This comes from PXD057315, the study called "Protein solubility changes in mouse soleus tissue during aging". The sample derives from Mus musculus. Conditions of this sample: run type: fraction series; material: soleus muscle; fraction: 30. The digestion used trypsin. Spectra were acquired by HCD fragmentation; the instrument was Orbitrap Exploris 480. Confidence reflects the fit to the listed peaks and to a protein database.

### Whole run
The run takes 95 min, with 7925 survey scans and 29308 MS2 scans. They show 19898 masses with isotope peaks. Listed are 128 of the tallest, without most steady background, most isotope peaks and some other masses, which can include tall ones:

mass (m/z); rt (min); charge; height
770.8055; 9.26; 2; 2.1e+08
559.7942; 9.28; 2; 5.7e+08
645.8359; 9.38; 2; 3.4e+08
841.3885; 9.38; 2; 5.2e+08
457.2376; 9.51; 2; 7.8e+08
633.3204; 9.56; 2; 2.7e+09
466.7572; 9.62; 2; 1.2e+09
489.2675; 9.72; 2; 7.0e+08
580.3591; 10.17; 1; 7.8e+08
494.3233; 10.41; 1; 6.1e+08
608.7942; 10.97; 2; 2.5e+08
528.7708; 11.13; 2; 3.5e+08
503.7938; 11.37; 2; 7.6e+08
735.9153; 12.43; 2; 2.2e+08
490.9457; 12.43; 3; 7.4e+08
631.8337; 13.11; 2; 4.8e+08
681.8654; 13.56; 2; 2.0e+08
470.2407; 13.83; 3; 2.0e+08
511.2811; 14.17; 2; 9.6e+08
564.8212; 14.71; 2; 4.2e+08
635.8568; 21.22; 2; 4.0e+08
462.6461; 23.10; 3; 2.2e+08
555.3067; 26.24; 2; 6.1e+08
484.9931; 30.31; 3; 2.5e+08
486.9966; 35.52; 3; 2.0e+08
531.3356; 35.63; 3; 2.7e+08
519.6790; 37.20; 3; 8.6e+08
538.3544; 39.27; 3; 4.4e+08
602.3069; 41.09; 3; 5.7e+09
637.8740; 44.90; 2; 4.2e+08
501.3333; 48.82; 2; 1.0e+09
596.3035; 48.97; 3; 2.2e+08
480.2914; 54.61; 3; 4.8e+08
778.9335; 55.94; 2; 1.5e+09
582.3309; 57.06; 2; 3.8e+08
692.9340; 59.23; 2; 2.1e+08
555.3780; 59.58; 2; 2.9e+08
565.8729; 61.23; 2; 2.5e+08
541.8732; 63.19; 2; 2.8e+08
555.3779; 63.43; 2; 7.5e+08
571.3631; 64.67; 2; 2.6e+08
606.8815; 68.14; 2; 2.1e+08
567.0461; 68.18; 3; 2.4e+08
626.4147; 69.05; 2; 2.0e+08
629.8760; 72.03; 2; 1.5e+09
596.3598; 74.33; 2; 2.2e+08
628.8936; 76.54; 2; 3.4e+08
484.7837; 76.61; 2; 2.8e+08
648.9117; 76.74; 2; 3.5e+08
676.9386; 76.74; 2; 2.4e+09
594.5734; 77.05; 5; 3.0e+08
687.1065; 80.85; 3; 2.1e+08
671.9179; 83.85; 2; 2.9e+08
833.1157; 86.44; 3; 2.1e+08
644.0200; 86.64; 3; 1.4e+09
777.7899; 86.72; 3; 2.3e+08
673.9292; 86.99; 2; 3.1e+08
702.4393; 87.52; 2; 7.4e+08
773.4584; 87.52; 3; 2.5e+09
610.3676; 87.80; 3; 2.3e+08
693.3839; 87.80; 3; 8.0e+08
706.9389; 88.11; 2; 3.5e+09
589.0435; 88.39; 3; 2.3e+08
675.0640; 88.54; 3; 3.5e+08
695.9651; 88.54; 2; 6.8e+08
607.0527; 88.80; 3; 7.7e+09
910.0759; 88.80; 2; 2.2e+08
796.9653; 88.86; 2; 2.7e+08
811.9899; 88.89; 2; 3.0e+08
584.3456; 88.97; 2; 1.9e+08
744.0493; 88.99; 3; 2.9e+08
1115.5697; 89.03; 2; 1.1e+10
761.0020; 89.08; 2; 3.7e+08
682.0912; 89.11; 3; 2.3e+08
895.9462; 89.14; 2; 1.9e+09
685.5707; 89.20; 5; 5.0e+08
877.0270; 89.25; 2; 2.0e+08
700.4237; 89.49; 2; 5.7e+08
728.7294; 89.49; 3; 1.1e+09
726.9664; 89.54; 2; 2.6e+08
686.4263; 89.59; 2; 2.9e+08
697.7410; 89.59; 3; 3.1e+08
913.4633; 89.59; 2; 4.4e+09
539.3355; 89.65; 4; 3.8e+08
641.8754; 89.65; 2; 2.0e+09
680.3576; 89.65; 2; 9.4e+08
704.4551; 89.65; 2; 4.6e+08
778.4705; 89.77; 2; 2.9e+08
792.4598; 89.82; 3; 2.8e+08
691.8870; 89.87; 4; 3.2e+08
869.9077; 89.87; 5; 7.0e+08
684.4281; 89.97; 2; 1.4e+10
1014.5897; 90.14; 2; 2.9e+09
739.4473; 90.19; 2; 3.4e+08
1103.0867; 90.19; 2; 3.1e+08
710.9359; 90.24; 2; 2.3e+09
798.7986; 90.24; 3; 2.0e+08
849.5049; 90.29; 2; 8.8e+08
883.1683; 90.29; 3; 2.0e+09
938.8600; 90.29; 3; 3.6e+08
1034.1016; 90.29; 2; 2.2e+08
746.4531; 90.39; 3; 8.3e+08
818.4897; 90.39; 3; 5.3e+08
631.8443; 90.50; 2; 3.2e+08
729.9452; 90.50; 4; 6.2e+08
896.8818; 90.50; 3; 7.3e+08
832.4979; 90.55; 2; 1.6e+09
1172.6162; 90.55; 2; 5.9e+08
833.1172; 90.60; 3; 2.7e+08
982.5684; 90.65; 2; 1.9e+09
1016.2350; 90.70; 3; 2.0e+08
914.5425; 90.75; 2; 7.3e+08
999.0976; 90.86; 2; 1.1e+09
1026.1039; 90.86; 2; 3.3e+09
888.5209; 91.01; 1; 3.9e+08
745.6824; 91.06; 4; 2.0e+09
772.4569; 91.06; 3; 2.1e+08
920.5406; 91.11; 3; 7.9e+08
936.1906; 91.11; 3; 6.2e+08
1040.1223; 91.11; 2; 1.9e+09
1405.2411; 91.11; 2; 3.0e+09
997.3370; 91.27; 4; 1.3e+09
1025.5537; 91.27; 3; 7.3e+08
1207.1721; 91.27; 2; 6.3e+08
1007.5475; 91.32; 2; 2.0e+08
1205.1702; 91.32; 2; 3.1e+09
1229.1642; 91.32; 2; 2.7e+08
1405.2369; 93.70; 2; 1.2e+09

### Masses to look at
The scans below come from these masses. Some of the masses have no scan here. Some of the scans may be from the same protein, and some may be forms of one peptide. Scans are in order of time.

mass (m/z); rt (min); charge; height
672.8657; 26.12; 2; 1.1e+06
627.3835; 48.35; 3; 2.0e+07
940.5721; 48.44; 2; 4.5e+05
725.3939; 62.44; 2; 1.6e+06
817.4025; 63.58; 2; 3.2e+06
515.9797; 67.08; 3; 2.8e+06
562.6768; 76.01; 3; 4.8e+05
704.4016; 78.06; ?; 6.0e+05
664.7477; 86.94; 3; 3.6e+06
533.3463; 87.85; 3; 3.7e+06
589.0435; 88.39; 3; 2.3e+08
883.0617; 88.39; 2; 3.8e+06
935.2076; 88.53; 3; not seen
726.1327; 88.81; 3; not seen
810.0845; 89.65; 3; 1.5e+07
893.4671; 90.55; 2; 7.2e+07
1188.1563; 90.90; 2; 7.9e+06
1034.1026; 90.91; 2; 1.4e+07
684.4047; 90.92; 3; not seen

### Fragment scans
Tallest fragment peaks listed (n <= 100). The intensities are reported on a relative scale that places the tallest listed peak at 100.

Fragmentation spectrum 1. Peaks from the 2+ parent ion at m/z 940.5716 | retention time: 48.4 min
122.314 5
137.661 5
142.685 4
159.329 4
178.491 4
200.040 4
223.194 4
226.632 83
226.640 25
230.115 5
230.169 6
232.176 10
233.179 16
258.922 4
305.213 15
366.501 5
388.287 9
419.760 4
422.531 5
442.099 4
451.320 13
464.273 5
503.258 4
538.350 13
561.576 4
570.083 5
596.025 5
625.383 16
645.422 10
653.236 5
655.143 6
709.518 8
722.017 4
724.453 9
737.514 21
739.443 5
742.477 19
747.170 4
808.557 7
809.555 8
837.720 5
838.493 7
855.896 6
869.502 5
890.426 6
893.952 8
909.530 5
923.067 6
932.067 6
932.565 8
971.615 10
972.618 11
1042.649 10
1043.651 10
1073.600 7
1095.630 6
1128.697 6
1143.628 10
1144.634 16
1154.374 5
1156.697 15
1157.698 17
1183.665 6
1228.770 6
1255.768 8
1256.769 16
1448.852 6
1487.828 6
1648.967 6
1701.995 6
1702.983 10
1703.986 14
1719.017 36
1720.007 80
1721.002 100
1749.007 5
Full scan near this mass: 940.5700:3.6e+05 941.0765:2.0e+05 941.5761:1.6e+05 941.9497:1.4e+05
Best hit: [+304.2071]-K[+304.2071]AYANVSSK[+304.2071] (0.99)
What each peak is: cleaved tag 305.213 | y1+ 451.320 | y2+ 538.350 | y3+ 625.383 | a1+ 709.518 | y4+ 724.453 | b1+ 737.514 | b2+ 808.557 | y5+ 838.493 | y6+ 909.530 | prec-NH3++ 932.067 | prec-NH3++ M+1 932.565 | b3+ 971.615 | b3+ M+1 972.618 | b4+ 1042.649 | b4+ M+1 1043.651 | a5+ 1128.697 | y8+ 1143.628 | b5+ 1156.697 | b5+ M+1 1157.698 | b6+ 1255.768

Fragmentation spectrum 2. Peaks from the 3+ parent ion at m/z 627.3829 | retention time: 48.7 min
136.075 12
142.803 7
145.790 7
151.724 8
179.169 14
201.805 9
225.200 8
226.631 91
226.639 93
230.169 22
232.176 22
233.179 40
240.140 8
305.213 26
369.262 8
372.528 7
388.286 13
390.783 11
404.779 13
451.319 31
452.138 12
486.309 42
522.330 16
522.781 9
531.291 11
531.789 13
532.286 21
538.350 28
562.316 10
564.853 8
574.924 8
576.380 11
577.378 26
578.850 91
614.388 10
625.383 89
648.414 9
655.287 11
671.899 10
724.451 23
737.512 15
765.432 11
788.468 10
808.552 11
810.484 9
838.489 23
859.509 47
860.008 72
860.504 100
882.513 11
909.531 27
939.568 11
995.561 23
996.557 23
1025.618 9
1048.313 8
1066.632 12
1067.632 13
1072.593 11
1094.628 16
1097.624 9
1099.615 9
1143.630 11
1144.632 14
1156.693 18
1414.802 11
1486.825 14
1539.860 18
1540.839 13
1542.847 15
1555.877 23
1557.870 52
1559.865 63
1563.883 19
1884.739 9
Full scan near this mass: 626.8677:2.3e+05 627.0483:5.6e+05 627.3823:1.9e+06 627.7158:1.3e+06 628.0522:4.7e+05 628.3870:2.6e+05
The same neutral mass as scan 1, in a different charge state and at about the same time. The peaks in common include scan 1's b5+, y1+, y2+, y3+, y4+, y5+, y6+ and y8+.
Best hit: [+304.2071]-K[+304.2071]AYANVSSK[+304.2071] (0.99)
What each peak is: Imm-Y 136.075 | cleaved tag 305.213 | b1++ 369.262 | b2++ 404.779 | y1+ 451.319 | b3++ 486.309 | y2+ 538.350 | b5++ 578.850 | y3+ 625.383 | b7++ 671.899 | y4+ 724.451 | b1+ 737.512 | b2+ 808.552 | y5+ 838.489 | y6+ 909.531 | b4-NH3+ 1025.618 | y7+ 1072.593 | y8+ 1143.630 | y8+ M+1 1144.632 | b5+ 1156.693

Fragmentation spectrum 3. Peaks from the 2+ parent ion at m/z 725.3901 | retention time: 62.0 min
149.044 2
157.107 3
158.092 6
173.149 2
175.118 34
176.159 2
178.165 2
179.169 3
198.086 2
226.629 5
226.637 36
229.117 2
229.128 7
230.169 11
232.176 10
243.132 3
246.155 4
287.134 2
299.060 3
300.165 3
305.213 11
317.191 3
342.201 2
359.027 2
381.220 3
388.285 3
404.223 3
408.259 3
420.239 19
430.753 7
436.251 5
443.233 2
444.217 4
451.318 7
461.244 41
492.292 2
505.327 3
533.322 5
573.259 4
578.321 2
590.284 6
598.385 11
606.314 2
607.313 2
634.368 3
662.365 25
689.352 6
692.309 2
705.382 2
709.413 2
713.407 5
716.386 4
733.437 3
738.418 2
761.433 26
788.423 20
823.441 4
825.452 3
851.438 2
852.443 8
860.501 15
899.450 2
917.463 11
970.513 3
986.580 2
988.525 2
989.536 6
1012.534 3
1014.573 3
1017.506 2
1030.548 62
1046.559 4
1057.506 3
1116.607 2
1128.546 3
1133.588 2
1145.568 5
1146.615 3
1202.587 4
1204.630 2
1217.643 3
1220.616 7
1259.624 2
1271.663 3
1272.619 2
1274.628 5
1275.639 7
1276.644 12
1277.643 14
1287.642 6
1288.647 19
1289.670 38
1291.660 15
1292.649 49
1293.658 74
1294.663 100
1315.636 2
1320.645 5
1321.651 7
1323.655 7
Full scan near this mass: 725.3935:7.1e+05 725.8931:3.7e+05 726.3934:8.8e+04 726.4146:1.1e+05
Best hit: [+304.2071]-DLEVVEGSAAR (0.90)
What each peak is: y1-H2O+ 157.107 | y1-NH3+ 158.092 | y1+ 175.118 | y2-NH3+ 229.128 | y2+ 246.155 | y6-NH3++ 287.134 | y3-NH3+ 300.165 | cleaved tag 305.213 | y3+ 317.191 | int(LEV) 342.201 | y4+ 404.223 | b1+ 420.239 | y5-H2O+ 443.233 | y5-NH3+ 444.217 | y5+ 461.244 | a2+ 505.327 | b2+ 533.322 | y6-NH3+ 573.259 | y6+ 590.284 | a3+ 634.368 | b3+ 662.365 | y7+ 689.352 | prec-H2O++ 716.386 | a4+ 733.437 | b4+ 761.433 | y8+ 788.423 | b5+ 860.501 | y9-H2O+ 899.450 | y9+ 917.463 | b6+ 989.536 | y10-H2O+ 1012.534 | y10+ 1030.548 | b7+ 1046.559 | b8+ 1133.588 | b9+ 1204.630

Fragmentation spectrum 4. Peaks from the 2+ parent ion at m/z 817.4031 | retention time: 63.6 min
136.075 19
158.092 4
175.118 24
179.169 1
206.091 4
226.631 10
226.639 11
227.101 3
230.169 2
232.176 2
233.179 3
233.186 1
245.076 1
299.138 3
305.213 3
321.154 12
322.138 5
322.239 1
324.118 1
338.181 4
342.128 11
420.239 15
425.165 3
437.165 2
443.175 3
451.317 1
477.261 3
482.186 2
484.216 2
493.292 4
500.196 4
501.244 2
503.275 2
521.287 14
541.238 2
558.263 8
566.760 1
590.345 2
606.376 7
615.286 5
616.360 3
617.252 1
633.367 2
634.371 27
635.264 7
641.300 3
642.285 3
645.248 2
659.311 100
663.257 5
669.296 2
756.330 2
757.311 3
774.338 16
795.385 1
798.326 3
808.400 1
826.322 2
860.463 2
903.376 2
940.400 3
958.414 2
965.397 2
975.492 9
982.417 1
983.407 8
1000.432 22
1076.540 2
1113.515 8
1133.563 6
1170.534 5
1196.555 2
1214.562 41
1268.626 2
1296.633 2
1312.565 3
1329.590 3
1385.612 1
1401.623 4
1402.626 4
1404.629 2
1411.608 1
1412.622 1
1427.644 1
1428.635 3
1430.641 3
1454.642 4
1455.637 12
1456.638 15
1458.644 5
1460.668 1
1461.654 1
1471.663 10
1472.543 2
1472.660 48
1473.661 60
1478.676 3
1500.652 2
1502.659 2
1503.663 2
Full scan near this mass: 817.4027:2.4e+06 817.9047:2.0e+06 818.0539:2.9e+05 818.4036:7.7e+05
Best hit: [+304.2071]-DTLPEDTGYYR (0.99)
What each peak is: Imm-Y 136.075 | y1-NH3+ 158.092 | y1+ 175.118 | int(PE) 227.101 | int(ED) 245.076 | cleaved tag 305.213 | y2-NH3+ 321.154 | int(TGY) 322.138 | int(PED-H2O) 324.118 | y2+ 338.181 | int(PED) 342.128 | b1+ 420.239 | int(DTGY) 437.165 | int(PEDT) 443.175 | y3-NH3+ 484.216 | a2+ 493.292 | int(PEDTG) 500.196 | y3+ 501.244 | b2-H2O+ 503.275 | b2+ 521.287 | y4-NH3+ 541.238 | y4+ 558.263 | a3+ 606.376 | b3-H2O+ 616.360 | b3+ 634.371 | y5-H2O+ 641.300 | y5-NH3+ 642.285 | y5+ 659.311 | int(PEDTGY) 663.257 | y6-H2O+ 756.330 | y6-NH3+ 757.311 | y6+ 774.338 | prec-H2O++ 808.400 | b5+ 860.463 | y7+ 903.376 | b6+ 975.492 | y8-H2O+ 982.417 | y8-NH3+ 983.407 | y8+ 1000.432 | b7+ 1076.540 | y9+ 1113.515 | b8+ 1133.563 | y10-H2O+ 1196.555 | y10+ 1214.562 | a9+ 1268.626 | b9+ 1296.633

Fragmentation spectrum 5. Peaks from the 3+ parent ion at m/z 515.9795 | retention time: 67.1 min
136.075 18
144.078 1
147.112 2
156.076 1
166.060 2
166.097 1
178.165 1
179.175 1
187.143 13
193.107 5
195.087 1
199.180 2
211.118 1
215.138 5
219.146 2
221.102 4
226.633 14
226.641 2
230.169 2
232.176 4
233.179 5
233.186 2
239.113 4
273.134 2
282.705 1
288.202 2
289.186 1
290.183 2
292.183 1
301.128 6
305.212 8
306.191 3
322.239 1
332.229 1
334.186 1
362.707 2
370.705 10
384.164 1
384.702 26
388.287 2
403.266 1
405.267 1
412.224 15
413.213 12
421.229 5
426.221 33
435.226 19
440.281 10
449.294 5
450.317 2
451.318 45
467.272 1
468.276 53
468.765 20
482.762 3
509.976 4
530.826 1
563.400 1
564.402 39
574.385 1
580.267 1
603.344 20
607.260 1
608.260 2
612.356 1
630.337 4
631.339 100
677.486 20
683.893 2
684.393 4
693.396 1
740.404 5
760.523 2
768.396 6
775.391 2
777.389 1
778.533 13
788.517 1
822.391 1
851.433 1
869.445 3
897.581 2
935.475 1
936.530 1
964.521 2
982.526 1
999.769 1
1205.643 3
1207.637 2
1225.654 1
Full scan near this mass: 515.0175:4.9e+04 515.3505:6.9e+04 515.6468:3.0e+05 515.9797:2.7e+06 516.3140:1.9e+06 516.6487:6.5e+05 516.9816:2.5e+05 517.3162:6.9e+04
Best hit: [+304.2071]-YYHTLIK[+304.2071] (0.99)
What each peak is: Imm-Y 136.075 | int(TL-CO) 187.143 | int(HT-CO) 211.118 | int(TL) 215.138 | int(HT-H2O) 221.102 | int(HT) 239.113 | int(YH-CO) 273.134 | y2++ 282.705 | int(YH) 301.128 | cleaved tag 305.212 | b3++ 384.702 | b4-H2O++ 426.221 | b4++ 435.226 | a1+ 440.281 | y5-H2O++ 449.294 | y1+ 451.318 | b1+ 468.276 | b5-H2O++ 482.762 | prec-H2O+++ 509.976 | y6-H2O++ 530.826 | y2+ 564.402 | a2+ 603.344 | b2+ 631.339 | y3+ 677.486 | a3+ 740.404 | y4-H2O+ 760.523 | b3+ 768.396 | y4+ 778.533 | b4-H2O+ 851.433 | b4+ 869.445 | y5-H2O+ 897.581 | b5-H2O+ 964.521 | b5+ 982.526

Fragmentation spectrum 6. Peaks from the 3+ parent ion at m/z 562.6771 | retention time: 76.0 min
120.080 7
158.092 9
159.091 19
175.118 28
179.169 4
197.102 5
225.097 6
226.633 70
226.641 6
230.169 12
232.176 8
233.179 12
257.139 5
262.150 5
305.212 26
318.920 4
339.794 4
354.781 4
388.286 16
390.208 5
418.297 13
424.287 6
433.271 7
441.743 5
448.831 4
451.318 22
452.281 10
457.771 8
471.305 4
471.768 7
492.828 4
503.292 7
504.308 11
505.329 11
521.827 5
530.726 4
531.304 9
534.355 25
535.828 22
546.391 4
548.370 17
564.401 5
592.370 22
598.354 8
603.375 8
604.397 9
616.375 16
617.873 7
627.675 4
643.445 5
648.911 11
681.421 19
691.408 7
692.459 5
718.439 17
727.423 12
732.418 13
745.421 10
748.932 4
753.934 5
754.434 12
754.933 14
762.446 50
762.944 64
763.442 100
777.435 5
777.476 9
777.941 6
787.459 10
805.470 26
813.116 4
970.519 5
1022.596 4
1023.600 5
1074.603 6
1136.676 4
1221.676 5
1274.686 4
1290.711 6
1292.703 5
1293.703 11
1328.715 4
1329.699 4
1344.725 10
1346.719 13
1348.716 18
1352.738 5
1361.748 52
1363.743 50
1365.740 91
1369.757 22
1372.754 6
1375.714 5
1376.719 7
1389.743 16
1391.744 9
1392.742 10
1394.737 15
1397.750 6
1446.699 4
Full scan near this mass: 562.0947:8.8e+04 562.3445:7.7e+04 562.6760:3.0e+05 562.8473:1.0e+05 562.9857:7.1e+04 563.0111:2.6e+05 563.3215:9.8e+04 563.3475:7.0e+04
Best hit: [+304.2071]-FGK[+304.2071]ELIQSR (0.90)
What each peak is: Imm-F 120.080 | y1-NH3+ 158.092 | y1+ 175.118 | y2+ 262.150 | cleaved tag 305.212 | y3+ 390.208 | a1+ 424.287 | b1+ 452.281 | b3++ 471.305 | y4+ 503.292 | b4++ 535.828 | b5++ 592.370 | y5+ 616.375 | y8++ 617.873 | b6++ 648.911 | y6+ 745.421

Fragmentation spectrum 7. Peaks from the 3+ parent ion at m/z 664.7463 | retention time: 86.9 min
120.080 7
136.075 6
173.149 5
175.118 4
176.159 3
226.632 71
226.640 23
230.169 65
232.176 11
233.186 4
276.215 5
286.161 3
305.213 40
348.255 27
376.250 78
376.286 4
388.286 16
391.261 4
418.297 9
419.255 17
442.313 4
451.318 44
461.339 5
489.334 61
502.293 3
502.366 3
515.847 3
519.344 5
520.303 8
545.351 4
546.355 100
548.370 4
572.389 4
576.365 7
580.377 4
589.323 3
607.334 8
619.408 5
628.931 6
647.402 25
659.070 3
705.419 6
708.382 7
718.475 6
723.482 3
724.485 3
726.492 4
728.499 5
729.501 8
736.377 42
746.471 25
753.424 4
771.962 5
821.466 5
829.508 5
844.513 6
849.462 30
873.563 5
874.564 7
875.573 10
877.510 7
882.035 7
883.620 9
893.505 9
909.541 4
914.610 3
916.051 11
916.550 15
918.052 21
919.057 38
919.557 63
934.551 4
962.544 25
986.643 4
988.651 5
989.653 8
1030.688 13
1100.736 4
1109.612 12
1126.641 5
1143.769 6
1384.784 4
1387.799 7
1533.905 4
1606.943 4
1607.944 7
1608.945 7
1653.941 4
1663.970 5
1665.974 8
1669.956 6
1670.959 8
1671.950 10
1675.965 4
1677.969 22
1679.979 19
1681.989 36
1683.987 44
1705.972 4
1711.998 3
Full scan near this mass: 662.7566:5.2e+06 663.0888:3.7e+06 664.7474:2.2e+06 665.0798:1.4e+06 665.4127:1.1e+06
Best hit: [+304.2071]-NTSELLFK[+304.2071]K[+304.2071] (0.99)
What each peak is: Imm-F 120.080 | cleaved tag 305.213 | a1+ 391.261 | b1+ 419.255 | y2++ 442.313 | y1+ 451.318 | b2-H2O+ 502.293 | y3++ 515.847 | b2+ 520.303 | y4++ 572.389 | b3-H2O+ 589.323 | b3+ 607.334 | y5++ 628.931 | prec-NH3+++ 659.070 | a4+ 708.382 | b4+ 736.377 | a5+ 821.466 | b5+ 849.462 | y2+ 883.620 | a6+ 934.551 | b6+ 962.544 | y3+ 1030.688 | b7+ 1109.612 | y4+ 1143.769

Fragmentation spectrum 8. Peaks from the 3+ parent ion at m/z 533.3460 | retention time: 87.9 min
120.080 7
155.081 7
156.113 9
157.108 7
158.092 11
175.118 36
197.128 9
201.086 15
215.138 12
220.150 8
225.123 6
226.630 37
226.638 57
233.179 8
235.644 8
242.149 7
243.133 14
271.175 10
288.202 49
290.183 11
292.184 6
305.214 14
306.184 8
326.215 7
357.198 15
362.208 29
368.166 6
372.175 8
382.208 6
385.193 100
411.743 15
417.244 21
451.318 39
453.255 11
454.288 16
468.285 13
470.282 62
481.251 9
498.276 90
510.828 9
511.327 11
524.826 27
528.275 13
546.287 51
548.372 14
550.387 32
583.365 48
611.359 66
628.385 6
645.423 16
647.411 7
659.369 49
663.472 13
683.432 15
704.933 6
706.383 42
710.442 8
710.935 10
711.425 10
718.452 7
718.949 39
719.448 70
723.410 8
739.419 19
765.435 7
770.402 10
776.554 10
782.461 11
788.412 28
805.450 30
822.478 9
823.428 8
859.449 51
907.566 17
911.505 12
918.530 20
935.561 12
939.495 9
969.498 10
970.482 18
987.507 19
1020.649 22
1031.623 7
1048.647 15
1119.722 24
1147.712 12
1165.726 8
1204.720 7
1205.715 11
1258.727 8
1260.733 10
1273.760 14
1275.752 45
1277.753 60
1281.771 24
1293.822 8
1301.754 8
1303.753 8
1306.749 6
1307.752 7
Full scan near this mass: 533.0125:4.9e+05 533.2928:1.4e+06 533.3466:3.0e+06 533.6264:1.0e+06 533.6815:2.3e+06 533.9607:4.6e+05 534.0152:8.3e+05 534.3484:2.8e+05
Best hit: [+304.2071]-FRDVIIVK[+304.2071] (0.98)
What each peak is: Imm-F 120.080 | cleaved tag 305.214 | b3++ 362.208 | b4++ 411.743 | y1+ 451.318 | b5++ 468.285 | b6++ 524.826 | y2+ 550.387 | y3+ 663.472 | b3-NH3+ 706.383 | b3+ 723.410 | y4+ 776.554 | b4-NH3+ 805.450 | b4+ 822.478 | a5+ 907.566 | b5-NH3+ 918.530 | b5+ 935.561 | a6+ 1020.649 | b6-NH3+ 1031.623 | b6+ 1048.647 | a7+ 1119.722 | b7+ 1147.712

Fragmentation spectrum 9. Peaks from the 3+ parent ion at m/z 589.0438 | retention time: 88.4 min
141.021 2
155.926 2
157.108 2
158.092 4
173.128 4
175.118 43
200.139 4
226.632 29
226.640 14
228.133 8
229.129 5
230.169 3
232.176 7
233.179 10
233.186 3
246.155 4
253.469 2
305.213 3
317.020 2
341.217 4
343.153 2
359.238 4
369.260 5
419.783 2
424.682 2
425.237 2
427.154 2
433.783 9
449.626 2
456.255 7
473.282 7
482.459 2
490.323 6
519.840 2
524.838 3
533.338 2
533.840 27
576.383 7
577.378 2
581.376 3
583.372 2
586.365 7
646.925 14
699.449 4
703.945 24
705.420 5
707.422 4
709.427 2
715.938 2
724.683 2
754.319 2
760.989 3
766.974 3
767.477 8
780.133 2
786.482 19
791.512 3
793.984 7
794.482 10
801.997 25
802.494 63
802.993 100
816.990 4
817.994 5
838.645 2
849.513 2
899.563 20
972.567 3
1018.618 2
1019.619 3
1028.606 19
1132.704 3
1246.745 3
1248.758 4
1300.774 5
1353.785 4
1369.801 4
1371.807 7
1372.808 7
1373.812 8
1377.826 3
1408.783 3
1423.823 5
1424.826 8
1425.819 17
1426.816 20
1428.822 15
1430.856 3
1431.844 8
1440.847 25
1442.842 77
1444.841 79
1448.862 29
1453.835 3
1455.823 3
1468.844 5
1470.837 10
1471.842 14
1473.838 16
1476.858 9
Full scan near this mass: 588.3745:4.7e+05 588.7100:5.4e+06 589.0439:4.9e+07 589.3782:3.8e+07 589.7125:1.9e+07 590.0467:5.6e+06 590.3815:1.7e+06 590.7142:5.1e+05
Best hit: [+304.2071]-K[+304.2071]EISILNIAR (0.99)
What each peak is: y1-H2O+ 157.108 | y1-NH3+ 158.092 | y1+ 175.118 | y2-NH3+ 229.129 | y2+ 246.155 | cleaved tag 305.213 | int(ILN) 341.217 | y3+ 359.238 | b1++ 369.260 | b2++ 433.783 | y4-NH3+ 456.255 | y4+ 473.282 | b3++ 490.323 | b4-H2O++ 524.838 | b4++ 533.840 | b5-H2O++ 581.376 | prec-NH3+++ 583.372 | y5+ 586.365 | b6++ 646.925 | y6+ 699.449 | b7++ 703.945 | y7+ 786.482 | y8+ 899.563 | y9+ 1028.606

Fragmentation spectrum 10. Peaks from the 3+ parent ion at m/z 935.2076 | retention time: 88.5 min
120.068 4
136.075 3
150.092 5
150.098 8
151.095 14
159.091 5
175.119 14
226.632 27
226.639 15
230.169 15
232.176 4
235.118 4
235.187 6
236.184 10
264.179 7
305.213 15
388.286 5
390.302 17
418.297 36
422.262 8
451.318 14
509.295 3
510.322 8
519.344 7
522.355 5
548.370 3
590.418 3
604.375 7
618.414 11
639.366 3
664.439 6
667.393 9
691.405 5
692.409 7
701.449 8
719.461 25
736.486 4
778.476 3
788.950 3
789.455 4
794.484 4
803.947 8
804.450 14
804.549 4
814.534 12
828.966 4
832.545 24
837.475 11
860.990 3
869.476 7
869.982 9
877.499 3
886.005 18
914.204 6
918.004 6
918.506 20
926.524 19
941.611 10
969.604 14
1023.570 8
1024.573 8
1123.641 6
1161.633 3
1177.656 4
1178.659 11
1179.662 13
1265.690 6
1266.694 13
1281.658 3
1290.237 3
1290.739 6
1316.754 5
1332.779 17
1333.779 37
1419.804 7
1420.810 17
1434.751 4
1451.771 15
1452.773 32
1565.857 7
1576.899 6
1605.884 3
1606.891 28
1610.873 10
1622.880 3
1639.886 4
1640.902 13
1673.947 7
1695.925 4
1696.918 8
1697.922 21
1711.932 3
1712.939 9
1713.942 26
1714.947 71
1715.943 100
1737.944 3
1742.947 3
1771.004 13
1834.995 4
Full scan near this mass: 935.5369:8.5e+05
Best hit: [+304.2071]-LTVTLHPPPTETTLRPM[+15.9949]FK[+304.2071] (0.98)
What each peak is: cleaved tag 305.213 | a1+ 390.302 | b1+ 418.297 | y1+ 451.318 | b2+ 519.344 | a3+ 590.418 | b3+ 618.414 | b4-H2O+ 701.449 | b4+ 719.461 | y4-CH4SO+ 778.476 | a5+ 804.549 | b5-H2O+ 814.534 | b5+ 832.545 | y12-CH4SO++ 837.475 | y12++ 869.476 | y12++ M+1 869.982 | y13-CH4SO++ 886.005 | y13++ 918.004 | a6+ 941.611 | b6+ 969.604 | y11-CH4SO+ 1576.899 | y11-H2O+ 1622.880 | y11+ 1640.902 | y12-CH4SO+ 1673.947 | y12+ 1737.944 | y13-CH4SO+ 1771.004 | y13+ 1834.995

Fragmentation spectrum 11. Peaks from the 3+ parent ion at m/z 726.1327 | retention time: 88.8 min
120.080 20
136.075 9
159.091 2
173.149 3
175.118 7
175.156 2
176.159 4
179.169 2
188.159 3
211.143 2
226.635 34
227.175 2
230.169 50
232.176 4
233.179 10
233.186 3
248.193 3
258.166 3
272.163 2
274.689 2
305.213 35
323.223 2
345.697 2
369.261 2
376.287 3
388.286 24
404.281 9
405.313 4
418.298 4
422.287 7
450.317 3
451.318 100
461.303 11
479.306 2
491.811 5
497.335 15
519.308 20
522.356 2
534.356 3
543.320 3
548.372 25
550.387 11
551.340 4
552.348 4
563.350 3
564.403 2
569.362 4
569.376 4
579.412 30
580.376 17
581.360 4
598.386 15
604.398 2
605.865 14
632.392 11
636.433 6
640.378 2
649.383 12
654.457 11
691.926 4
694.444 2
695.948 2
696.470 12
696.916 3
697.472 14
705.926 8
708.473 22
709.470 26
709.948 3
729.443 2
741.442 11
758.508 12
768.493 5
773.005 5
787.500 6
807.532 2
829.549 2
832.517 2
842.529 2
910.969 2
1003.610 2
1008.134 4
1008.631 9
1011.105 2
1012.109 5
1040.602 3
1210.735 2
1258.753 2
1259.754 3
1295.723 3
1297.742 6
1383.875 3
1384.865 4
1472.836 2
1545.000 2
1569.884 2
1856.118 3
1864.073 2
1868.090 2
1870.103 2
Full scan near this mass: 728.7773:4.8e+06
Best hit: [+304.2071]-VDIPISGK[+304.2071]PLPK[+304.2071] (0.99)
What each peak is: y2++ 274.689 | cleaved tag 305.213 | a1+ 376.287 | b1+ 404.281 | y1+ 451.318 | b2+ 519.308 | y2+ 548.372 | a3+ 604.398 | b3+ 632.392 | b8++ 709.948 | b4+ 729.443 | y4+ 758.508 | y9++ 773.005 | int(PISGK[+304.2071]) 787.500 | y10++ 829.549 | b5+ 842.529 | y9+ 1545.000

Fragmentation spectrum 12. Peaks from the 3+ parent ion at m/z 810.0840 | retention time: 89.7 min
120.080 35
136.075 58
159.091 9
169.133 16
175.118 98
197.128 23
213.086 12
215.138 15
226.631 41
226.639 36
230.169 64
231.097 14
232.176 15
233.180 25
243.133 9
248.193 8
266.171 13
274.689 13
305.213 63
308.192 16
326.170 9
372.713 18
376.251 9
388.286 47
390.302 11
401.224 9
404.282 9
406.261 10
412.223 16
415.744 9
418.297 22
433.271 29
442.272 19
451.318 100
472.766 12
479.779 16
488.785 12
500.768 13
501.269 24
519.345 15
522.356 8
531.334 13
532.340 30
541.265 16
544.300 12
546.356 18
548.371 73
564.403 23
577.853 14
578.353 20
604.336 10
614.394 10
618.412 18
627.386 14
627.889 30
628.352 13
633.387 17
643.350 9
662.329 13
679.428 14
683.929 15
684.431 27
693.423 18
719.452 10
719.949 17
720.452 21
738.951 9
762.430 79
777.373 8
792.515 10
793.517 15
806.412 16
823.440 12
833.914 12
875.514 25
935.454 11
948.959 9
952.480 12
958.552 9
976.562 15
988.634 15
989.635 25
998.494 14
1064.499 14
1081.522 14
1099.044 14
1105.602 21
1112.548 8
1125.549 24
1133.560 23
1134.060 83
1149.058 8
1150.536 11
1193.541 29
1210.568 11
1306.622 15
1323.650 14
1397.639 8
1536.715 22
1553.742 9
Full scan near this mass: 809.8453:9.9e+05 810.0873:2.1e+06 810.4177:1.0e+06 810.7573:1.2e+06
Best hit: [+304.2071]-QVTEITEIEEEYEISRR (0.99)
What each peak is: Imm-Y 136.075 | y1+ 175.118 | y4++ 266.171 | cleaved tag 305.213 | y3-NH3+ 401.224 | y6++ 412.223 | b1+ 433.271 | y4+ 531.334 | b2+ 532.340 | y8++ 541.265 | b3+ 633.387 | y5-NH3+ 643.350 | y10++ 662.329 | b4+ 762.430 | y12++ 777.373 | y6-NH3+ 806.412 | y6+ 823.440 | y13++ 833.914 | b5+ 875.514 | y7-NH3+ 935.454 | y15++ 948.959 | y7+ 952.480 | b6-H2O+ 958.552 | b6+ 976.562 | y16++ 998.494 | y8-NH3+ 1064.499 | y8+ 1081.522 | b7+ 1105.602 | y9-NH3+ 1193.541 | y9+ 1210.568 | y10-NH3+ 1306.622 | y10+ 1323.650 | y12-NH3+ 1536.715 | y12+ 1553.742

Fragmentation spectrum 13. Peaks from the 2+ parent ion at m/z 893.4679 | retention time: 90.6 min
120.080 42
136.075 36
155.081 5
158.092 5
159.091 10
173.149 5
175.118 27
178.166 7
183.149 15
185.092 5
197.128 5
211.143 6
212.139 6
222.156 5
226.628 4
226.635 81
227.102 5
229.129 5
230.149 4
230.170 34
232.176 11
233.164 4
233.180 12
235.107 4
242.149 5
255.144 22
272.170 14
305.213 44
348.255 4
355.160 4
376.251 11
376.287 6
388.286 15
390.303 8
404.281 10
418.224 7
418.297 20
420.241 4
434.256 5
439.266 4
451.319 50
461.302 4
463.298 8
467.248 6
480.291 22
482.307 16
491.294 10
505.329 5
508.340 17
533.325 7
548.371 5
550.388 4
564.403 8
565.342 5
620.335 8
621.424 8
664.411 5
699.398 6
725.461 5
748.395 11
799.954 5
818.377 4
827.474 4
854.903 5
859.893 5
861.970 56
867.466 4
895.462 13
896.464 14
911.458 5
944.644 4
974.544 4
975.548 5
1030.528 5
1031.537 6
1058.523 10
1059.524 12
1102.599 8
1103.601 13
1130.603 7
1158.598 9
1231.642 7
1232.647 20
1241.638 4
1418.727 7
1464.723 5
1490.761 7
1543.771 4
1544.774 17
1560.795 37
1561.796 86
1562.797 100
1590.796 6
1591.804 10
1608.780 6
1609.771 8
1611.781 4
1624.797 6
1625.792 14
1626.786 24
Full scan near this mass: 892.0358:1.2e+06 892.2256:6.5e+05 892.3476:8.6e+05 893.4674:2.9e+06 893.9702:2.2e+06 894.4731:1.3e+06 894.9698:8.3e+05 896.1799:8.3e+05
Best hit: [+304.2071]-WEQFYVM[+15.9949]PLPR (0.99)
What each peak is: Imm-F 120.080 | Imm-Y 136.075 | y1-NH3+ 158.092 | Imm-W 159.091 | y1+ 175.118 | y2-NH3+ 255.144 | y2+ 272.170 | cleaved tag 305.213 | a1+ 463.298 | y4+ 482.307 | b1+ 491.294 | y5-CH4SO+ 565.342 | b2+ 620.335 | y6-CH4SO+ 664.411 | b3+ 748.395 | y7-CH4SO+ 827.474 | a4+ 867.466 | b4+ 895.462 | b4+ M+1 896.464 | y8-CH4SO+ 974.544 | y8-CH4SO+ M+1 975.548 | a5+ 1030.528 | a5+ M+1 1031.537 | b5+ 1058.523 | b5+ M+1 1059.524 | y9-CH4SO+ 1102.599 | y10-CH4SO+ 1231.642

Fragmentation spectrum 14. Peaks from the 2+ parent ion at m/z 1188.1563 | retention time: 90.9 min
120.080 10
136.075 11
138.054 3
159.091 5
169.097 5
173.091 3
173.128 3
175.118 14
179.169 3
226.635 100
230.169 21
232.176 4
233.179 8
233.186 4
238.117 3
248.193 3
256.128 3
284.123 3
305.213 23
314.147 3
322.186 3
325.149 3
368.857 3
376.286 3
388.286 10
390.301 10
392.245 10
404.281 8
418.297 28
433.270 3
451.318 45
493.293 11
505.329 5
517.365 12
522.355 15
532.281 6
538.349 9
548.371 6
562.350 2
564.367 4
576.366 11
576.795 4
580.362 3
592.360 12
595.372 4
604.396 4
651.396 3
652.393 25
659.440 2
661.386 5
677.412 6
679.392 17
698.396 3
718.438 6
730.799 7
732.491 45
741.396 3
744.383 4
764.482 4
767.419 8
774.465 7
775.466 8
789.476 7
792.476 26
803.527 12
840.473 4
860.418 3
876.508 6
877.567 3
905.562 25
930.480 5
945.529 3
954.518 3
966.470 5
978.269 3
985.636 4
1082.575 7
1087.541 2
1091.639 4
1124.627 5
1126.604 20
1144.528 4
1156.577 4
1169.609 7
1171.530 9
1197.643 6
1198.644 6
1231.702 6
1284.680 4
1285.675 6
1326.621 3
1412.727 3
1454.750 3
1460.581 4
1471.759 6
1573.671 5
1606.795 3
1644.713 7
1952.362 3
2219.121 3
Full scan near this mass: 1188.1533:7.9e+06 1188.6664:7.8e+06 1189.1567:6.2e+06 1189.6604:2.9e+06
Best hit: [+304.2071]-STVSLIWSAPVYDGGSK[+304.2071] (0.99)
What each peak is: Imm-Y 136.075 | Imm-W 159.091 | int(SAP-H2O) 238.117 | int(SAP) 256.128 | cleaved tag 305.213 | b1+ 392.245 | y1+ 451.318 | b2+ 493.293 | y2+ 538.349 | a3+ 564.367 | b3+ 592.360 | y3+ 595.372 | a4+ 651.396 | y4+ 652.393 | b4-H2O+ 661.386 | b4+ 679.392 | a5+ 764.482 | y5+ 767.419 | b5-H2O+ 774.465 | b5+ 792.476 | a6+ 877.567 | b6+ 905.562 | y6+ 930.480 | b7+ 1091.639 | y8+ 1126.604 | y9+ 1197.643 | y9+ M+1 1198.644 | b9-H2O+ 1231.702 | y10+ 1284.680 | y10+ M+1 1285.675

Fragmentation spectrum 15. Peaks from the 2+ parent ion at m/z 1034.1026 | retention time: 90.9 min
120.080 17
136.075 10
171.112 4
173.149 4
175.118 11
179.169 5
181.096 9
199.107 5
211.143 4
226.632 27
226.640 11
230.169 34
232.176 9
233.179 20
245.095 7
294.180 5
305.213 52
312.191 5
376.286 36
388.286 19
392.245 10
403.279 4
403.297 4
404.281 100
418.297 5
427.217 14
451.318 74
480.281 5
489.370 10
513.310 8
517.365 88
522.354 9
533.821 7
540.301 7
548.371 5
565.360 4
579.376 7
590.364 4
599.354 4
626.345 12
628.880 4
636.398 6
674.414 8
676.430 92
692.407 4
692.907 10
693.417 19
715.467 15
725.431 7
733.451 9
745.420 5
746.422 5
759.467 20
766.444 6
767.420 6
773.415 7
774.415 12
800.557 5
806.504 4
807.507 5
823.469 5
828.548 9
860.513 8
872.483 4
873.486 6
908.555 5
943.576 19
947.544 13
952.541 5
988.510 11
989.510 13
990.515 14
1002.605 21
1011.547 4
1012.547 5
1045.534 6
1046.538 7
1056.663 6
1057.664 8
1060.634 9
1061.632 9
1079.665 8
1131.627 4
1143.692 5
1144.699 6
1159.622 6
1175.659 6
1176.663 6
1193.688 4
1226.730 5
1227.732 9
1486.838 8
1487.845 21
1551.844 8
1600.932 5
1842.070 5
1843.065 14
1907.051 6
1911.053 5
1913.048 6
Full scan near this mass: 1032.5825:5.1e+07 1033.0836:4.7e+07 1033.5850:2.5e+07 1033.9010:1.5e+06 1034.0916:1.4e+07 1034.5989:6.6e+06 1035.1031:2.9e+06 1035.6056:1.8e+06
Best hit: [+304.2071]-VLPTIDLSTM[+15.9949]PQK[+304.2071] (0.99)
What each peak is: int(LPT-H2O) 294.180 | cleaved tag 305.213 | int(LPT) 312.191 | a1+ 376.286 | b1+ 404.281 | int(PTID) 427.217 | y1+ 451.318 | a2+ 489.370 | b2+ 517.365 | int(PTIDL) 540.301 | y2+ 579.376 | y3+ 676.430 | b4+ 715.467 | y4-CH4SO+ 759.467 | a5+ 800.557 | y4+ 823.469 | b5+ 828.548 | y5-CH4SO+ 860.513 | b6+ 943.576 | y6-CH4SO+ 947.544 | y6+ 1011.547 | y6+ M+1 1012.547 | b7+ 1056.663 | b7+ M+1 1057.664 | y7-CH4SO+ 1060.634 | y7-CH4SO+ M+1 1061.632 | b8+ 1143.692 | b8+ M+1 1144.699 | y8-CH4SO+ 1175.659 | y8-CH4SO+ M+1 1176.663 | b9-H2O+ 1226.730 | y11-CH4SO+ 1486.838

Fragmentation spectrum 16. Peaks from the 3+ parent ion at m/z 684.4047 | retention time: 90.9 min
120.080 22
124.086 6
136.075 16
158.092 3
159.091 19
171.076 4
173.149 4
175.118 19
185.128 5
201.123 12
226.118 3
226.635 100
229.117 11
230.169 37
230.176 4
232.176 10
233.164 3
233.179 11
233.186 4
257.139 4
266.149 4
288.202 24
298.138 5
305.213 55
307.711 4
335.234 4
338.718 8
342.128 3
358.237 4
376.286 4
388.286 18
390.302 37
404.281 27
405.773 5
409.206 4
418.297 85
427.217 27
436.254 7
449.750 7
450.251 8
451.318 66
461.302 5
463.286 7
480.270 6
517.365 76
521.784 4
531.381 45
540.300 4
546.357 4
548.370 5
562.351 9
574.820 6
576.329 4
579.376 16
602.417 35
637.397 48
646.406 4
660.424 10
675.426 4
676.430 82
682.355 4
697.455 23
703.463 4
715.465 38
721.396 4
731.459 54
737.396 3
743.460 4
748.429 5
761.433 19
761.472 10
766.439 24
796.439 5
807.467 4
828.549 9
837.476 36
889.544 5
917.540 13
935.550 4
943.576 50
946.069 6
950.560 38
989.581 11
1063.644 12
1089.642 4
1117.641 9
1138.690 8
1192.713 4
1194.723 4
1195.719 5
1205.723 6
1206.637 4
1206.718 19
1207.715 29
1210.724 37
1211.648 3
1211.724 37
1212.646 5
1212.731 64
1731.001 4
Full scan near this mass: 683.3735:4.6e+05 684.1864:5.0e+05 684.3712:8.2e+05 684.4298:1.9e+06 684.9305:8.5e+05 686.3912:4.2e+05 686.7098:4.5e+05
Against scan 15, the neutral mass is about 16.00 Da lighter. Shared peaks include that scan's b1+, b2+, b4+, b5+, b6+, y1+, y2+ and y3+. Moved by the same mass: scan 15's y4+ to 807.467.
Best hit: [+304.2071]-VLPTIDLSTMPQK[+304.2071] (0.99)
What each peak is: cleaved tag 305.213 | y3++ 338.718 | a1+ 376.286 | b1+ 404.281 | int(PTID) 427.217 | y1+ 451.318 | b2+ 517.365 | int(PTIDL) 540.300 | y2-NH3+ 562.351 | y2+ 579.376 | y3+ 676.430 | b4-H2O+ 697.455 | b4+ 715.465 | y4+ 807.467 | b5+ 828.549 | b6+ 943.576 | y8-NH3+ 1206.637

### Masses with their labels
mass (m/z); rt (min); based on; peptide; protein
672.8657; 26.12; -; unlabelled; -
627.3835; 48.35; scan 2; [+304.2071]-K[+304.2071]AYANVSSK[+304.2071]; Ttn
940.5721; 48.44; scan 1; [+304.2071]-K[+304.2071]AYANVSSK[+304.2071]; Ttn
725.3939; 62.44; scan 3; [+304.2071]-DLEVVEGSAAR; Mylk
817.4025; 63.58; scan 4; [+304.2071]-DTLPEDTGYYR; Ttn
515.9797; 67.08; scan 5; [+304.2071]-YYHTLIK[+304.2071]; Ttn
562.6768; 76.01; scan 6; [+304.2071]-FGK[+304.2071]ELIQSR; Ttn
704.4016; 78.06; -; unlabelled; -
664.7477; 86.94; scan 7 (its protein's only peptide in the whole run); [+304.2071]-NTSELLFK[+304.2071]K[+304.2071]; Oxnad1 (rests on one peptide)
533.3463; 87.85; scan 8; [+304.2071]-FRDVIIVK[+304.2071]; Ttn
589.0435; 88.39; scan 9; [+304.2071]-K[+304.2071]EISILNIAR; Ttn
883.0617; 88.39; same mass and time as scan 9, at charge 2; [+304.2071]-K[+304.2071]EISILNIAR; Ttn
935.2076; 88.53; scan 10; [+304.2071]-LTVTLHPPPTETTLRPM[+15.9949]FK[+304.2071]; Ttn
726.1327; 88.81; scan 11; [+304.2071]-VDIPISGK[+304.2071]PLPK[+304.2071]; Ttn
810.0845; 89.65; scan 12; [+304.2071]-QVTEITEIEEEYEISRR; Ttn
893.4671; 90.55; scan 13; [+304.2071]-WEQFYVM[+15.9949]PLPR; Ttn
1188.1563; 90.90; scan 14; [+304.2071]-STVSLIWSAPVYDGGSK[+304.2071]; Ttn
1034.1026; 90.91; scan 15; [+304.2071]-VLPTIDLSTM[+15.9949]PQK[+304.2071]; Ttn
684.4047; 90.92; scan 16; [+304.2071]-VLPTIDLSTMPQK[+304.2071]; Ttn

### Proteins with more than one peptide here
- Scans 1, 2, 4, 5, 6, 8, 9, 10, 11, 12, 13, 14, 15 and 16: 12 peptides of Titin (Ttn, A2ASS6). These scans cover residues 25949-25957, 27584-27591, 28285-28296, 30742-30758, 31523-31535, 32358-32366, 33083-33092, 33314-33320, 33568-33586, 33645-33655, 33820-33830 and 34029-34045 of its 35213 residues.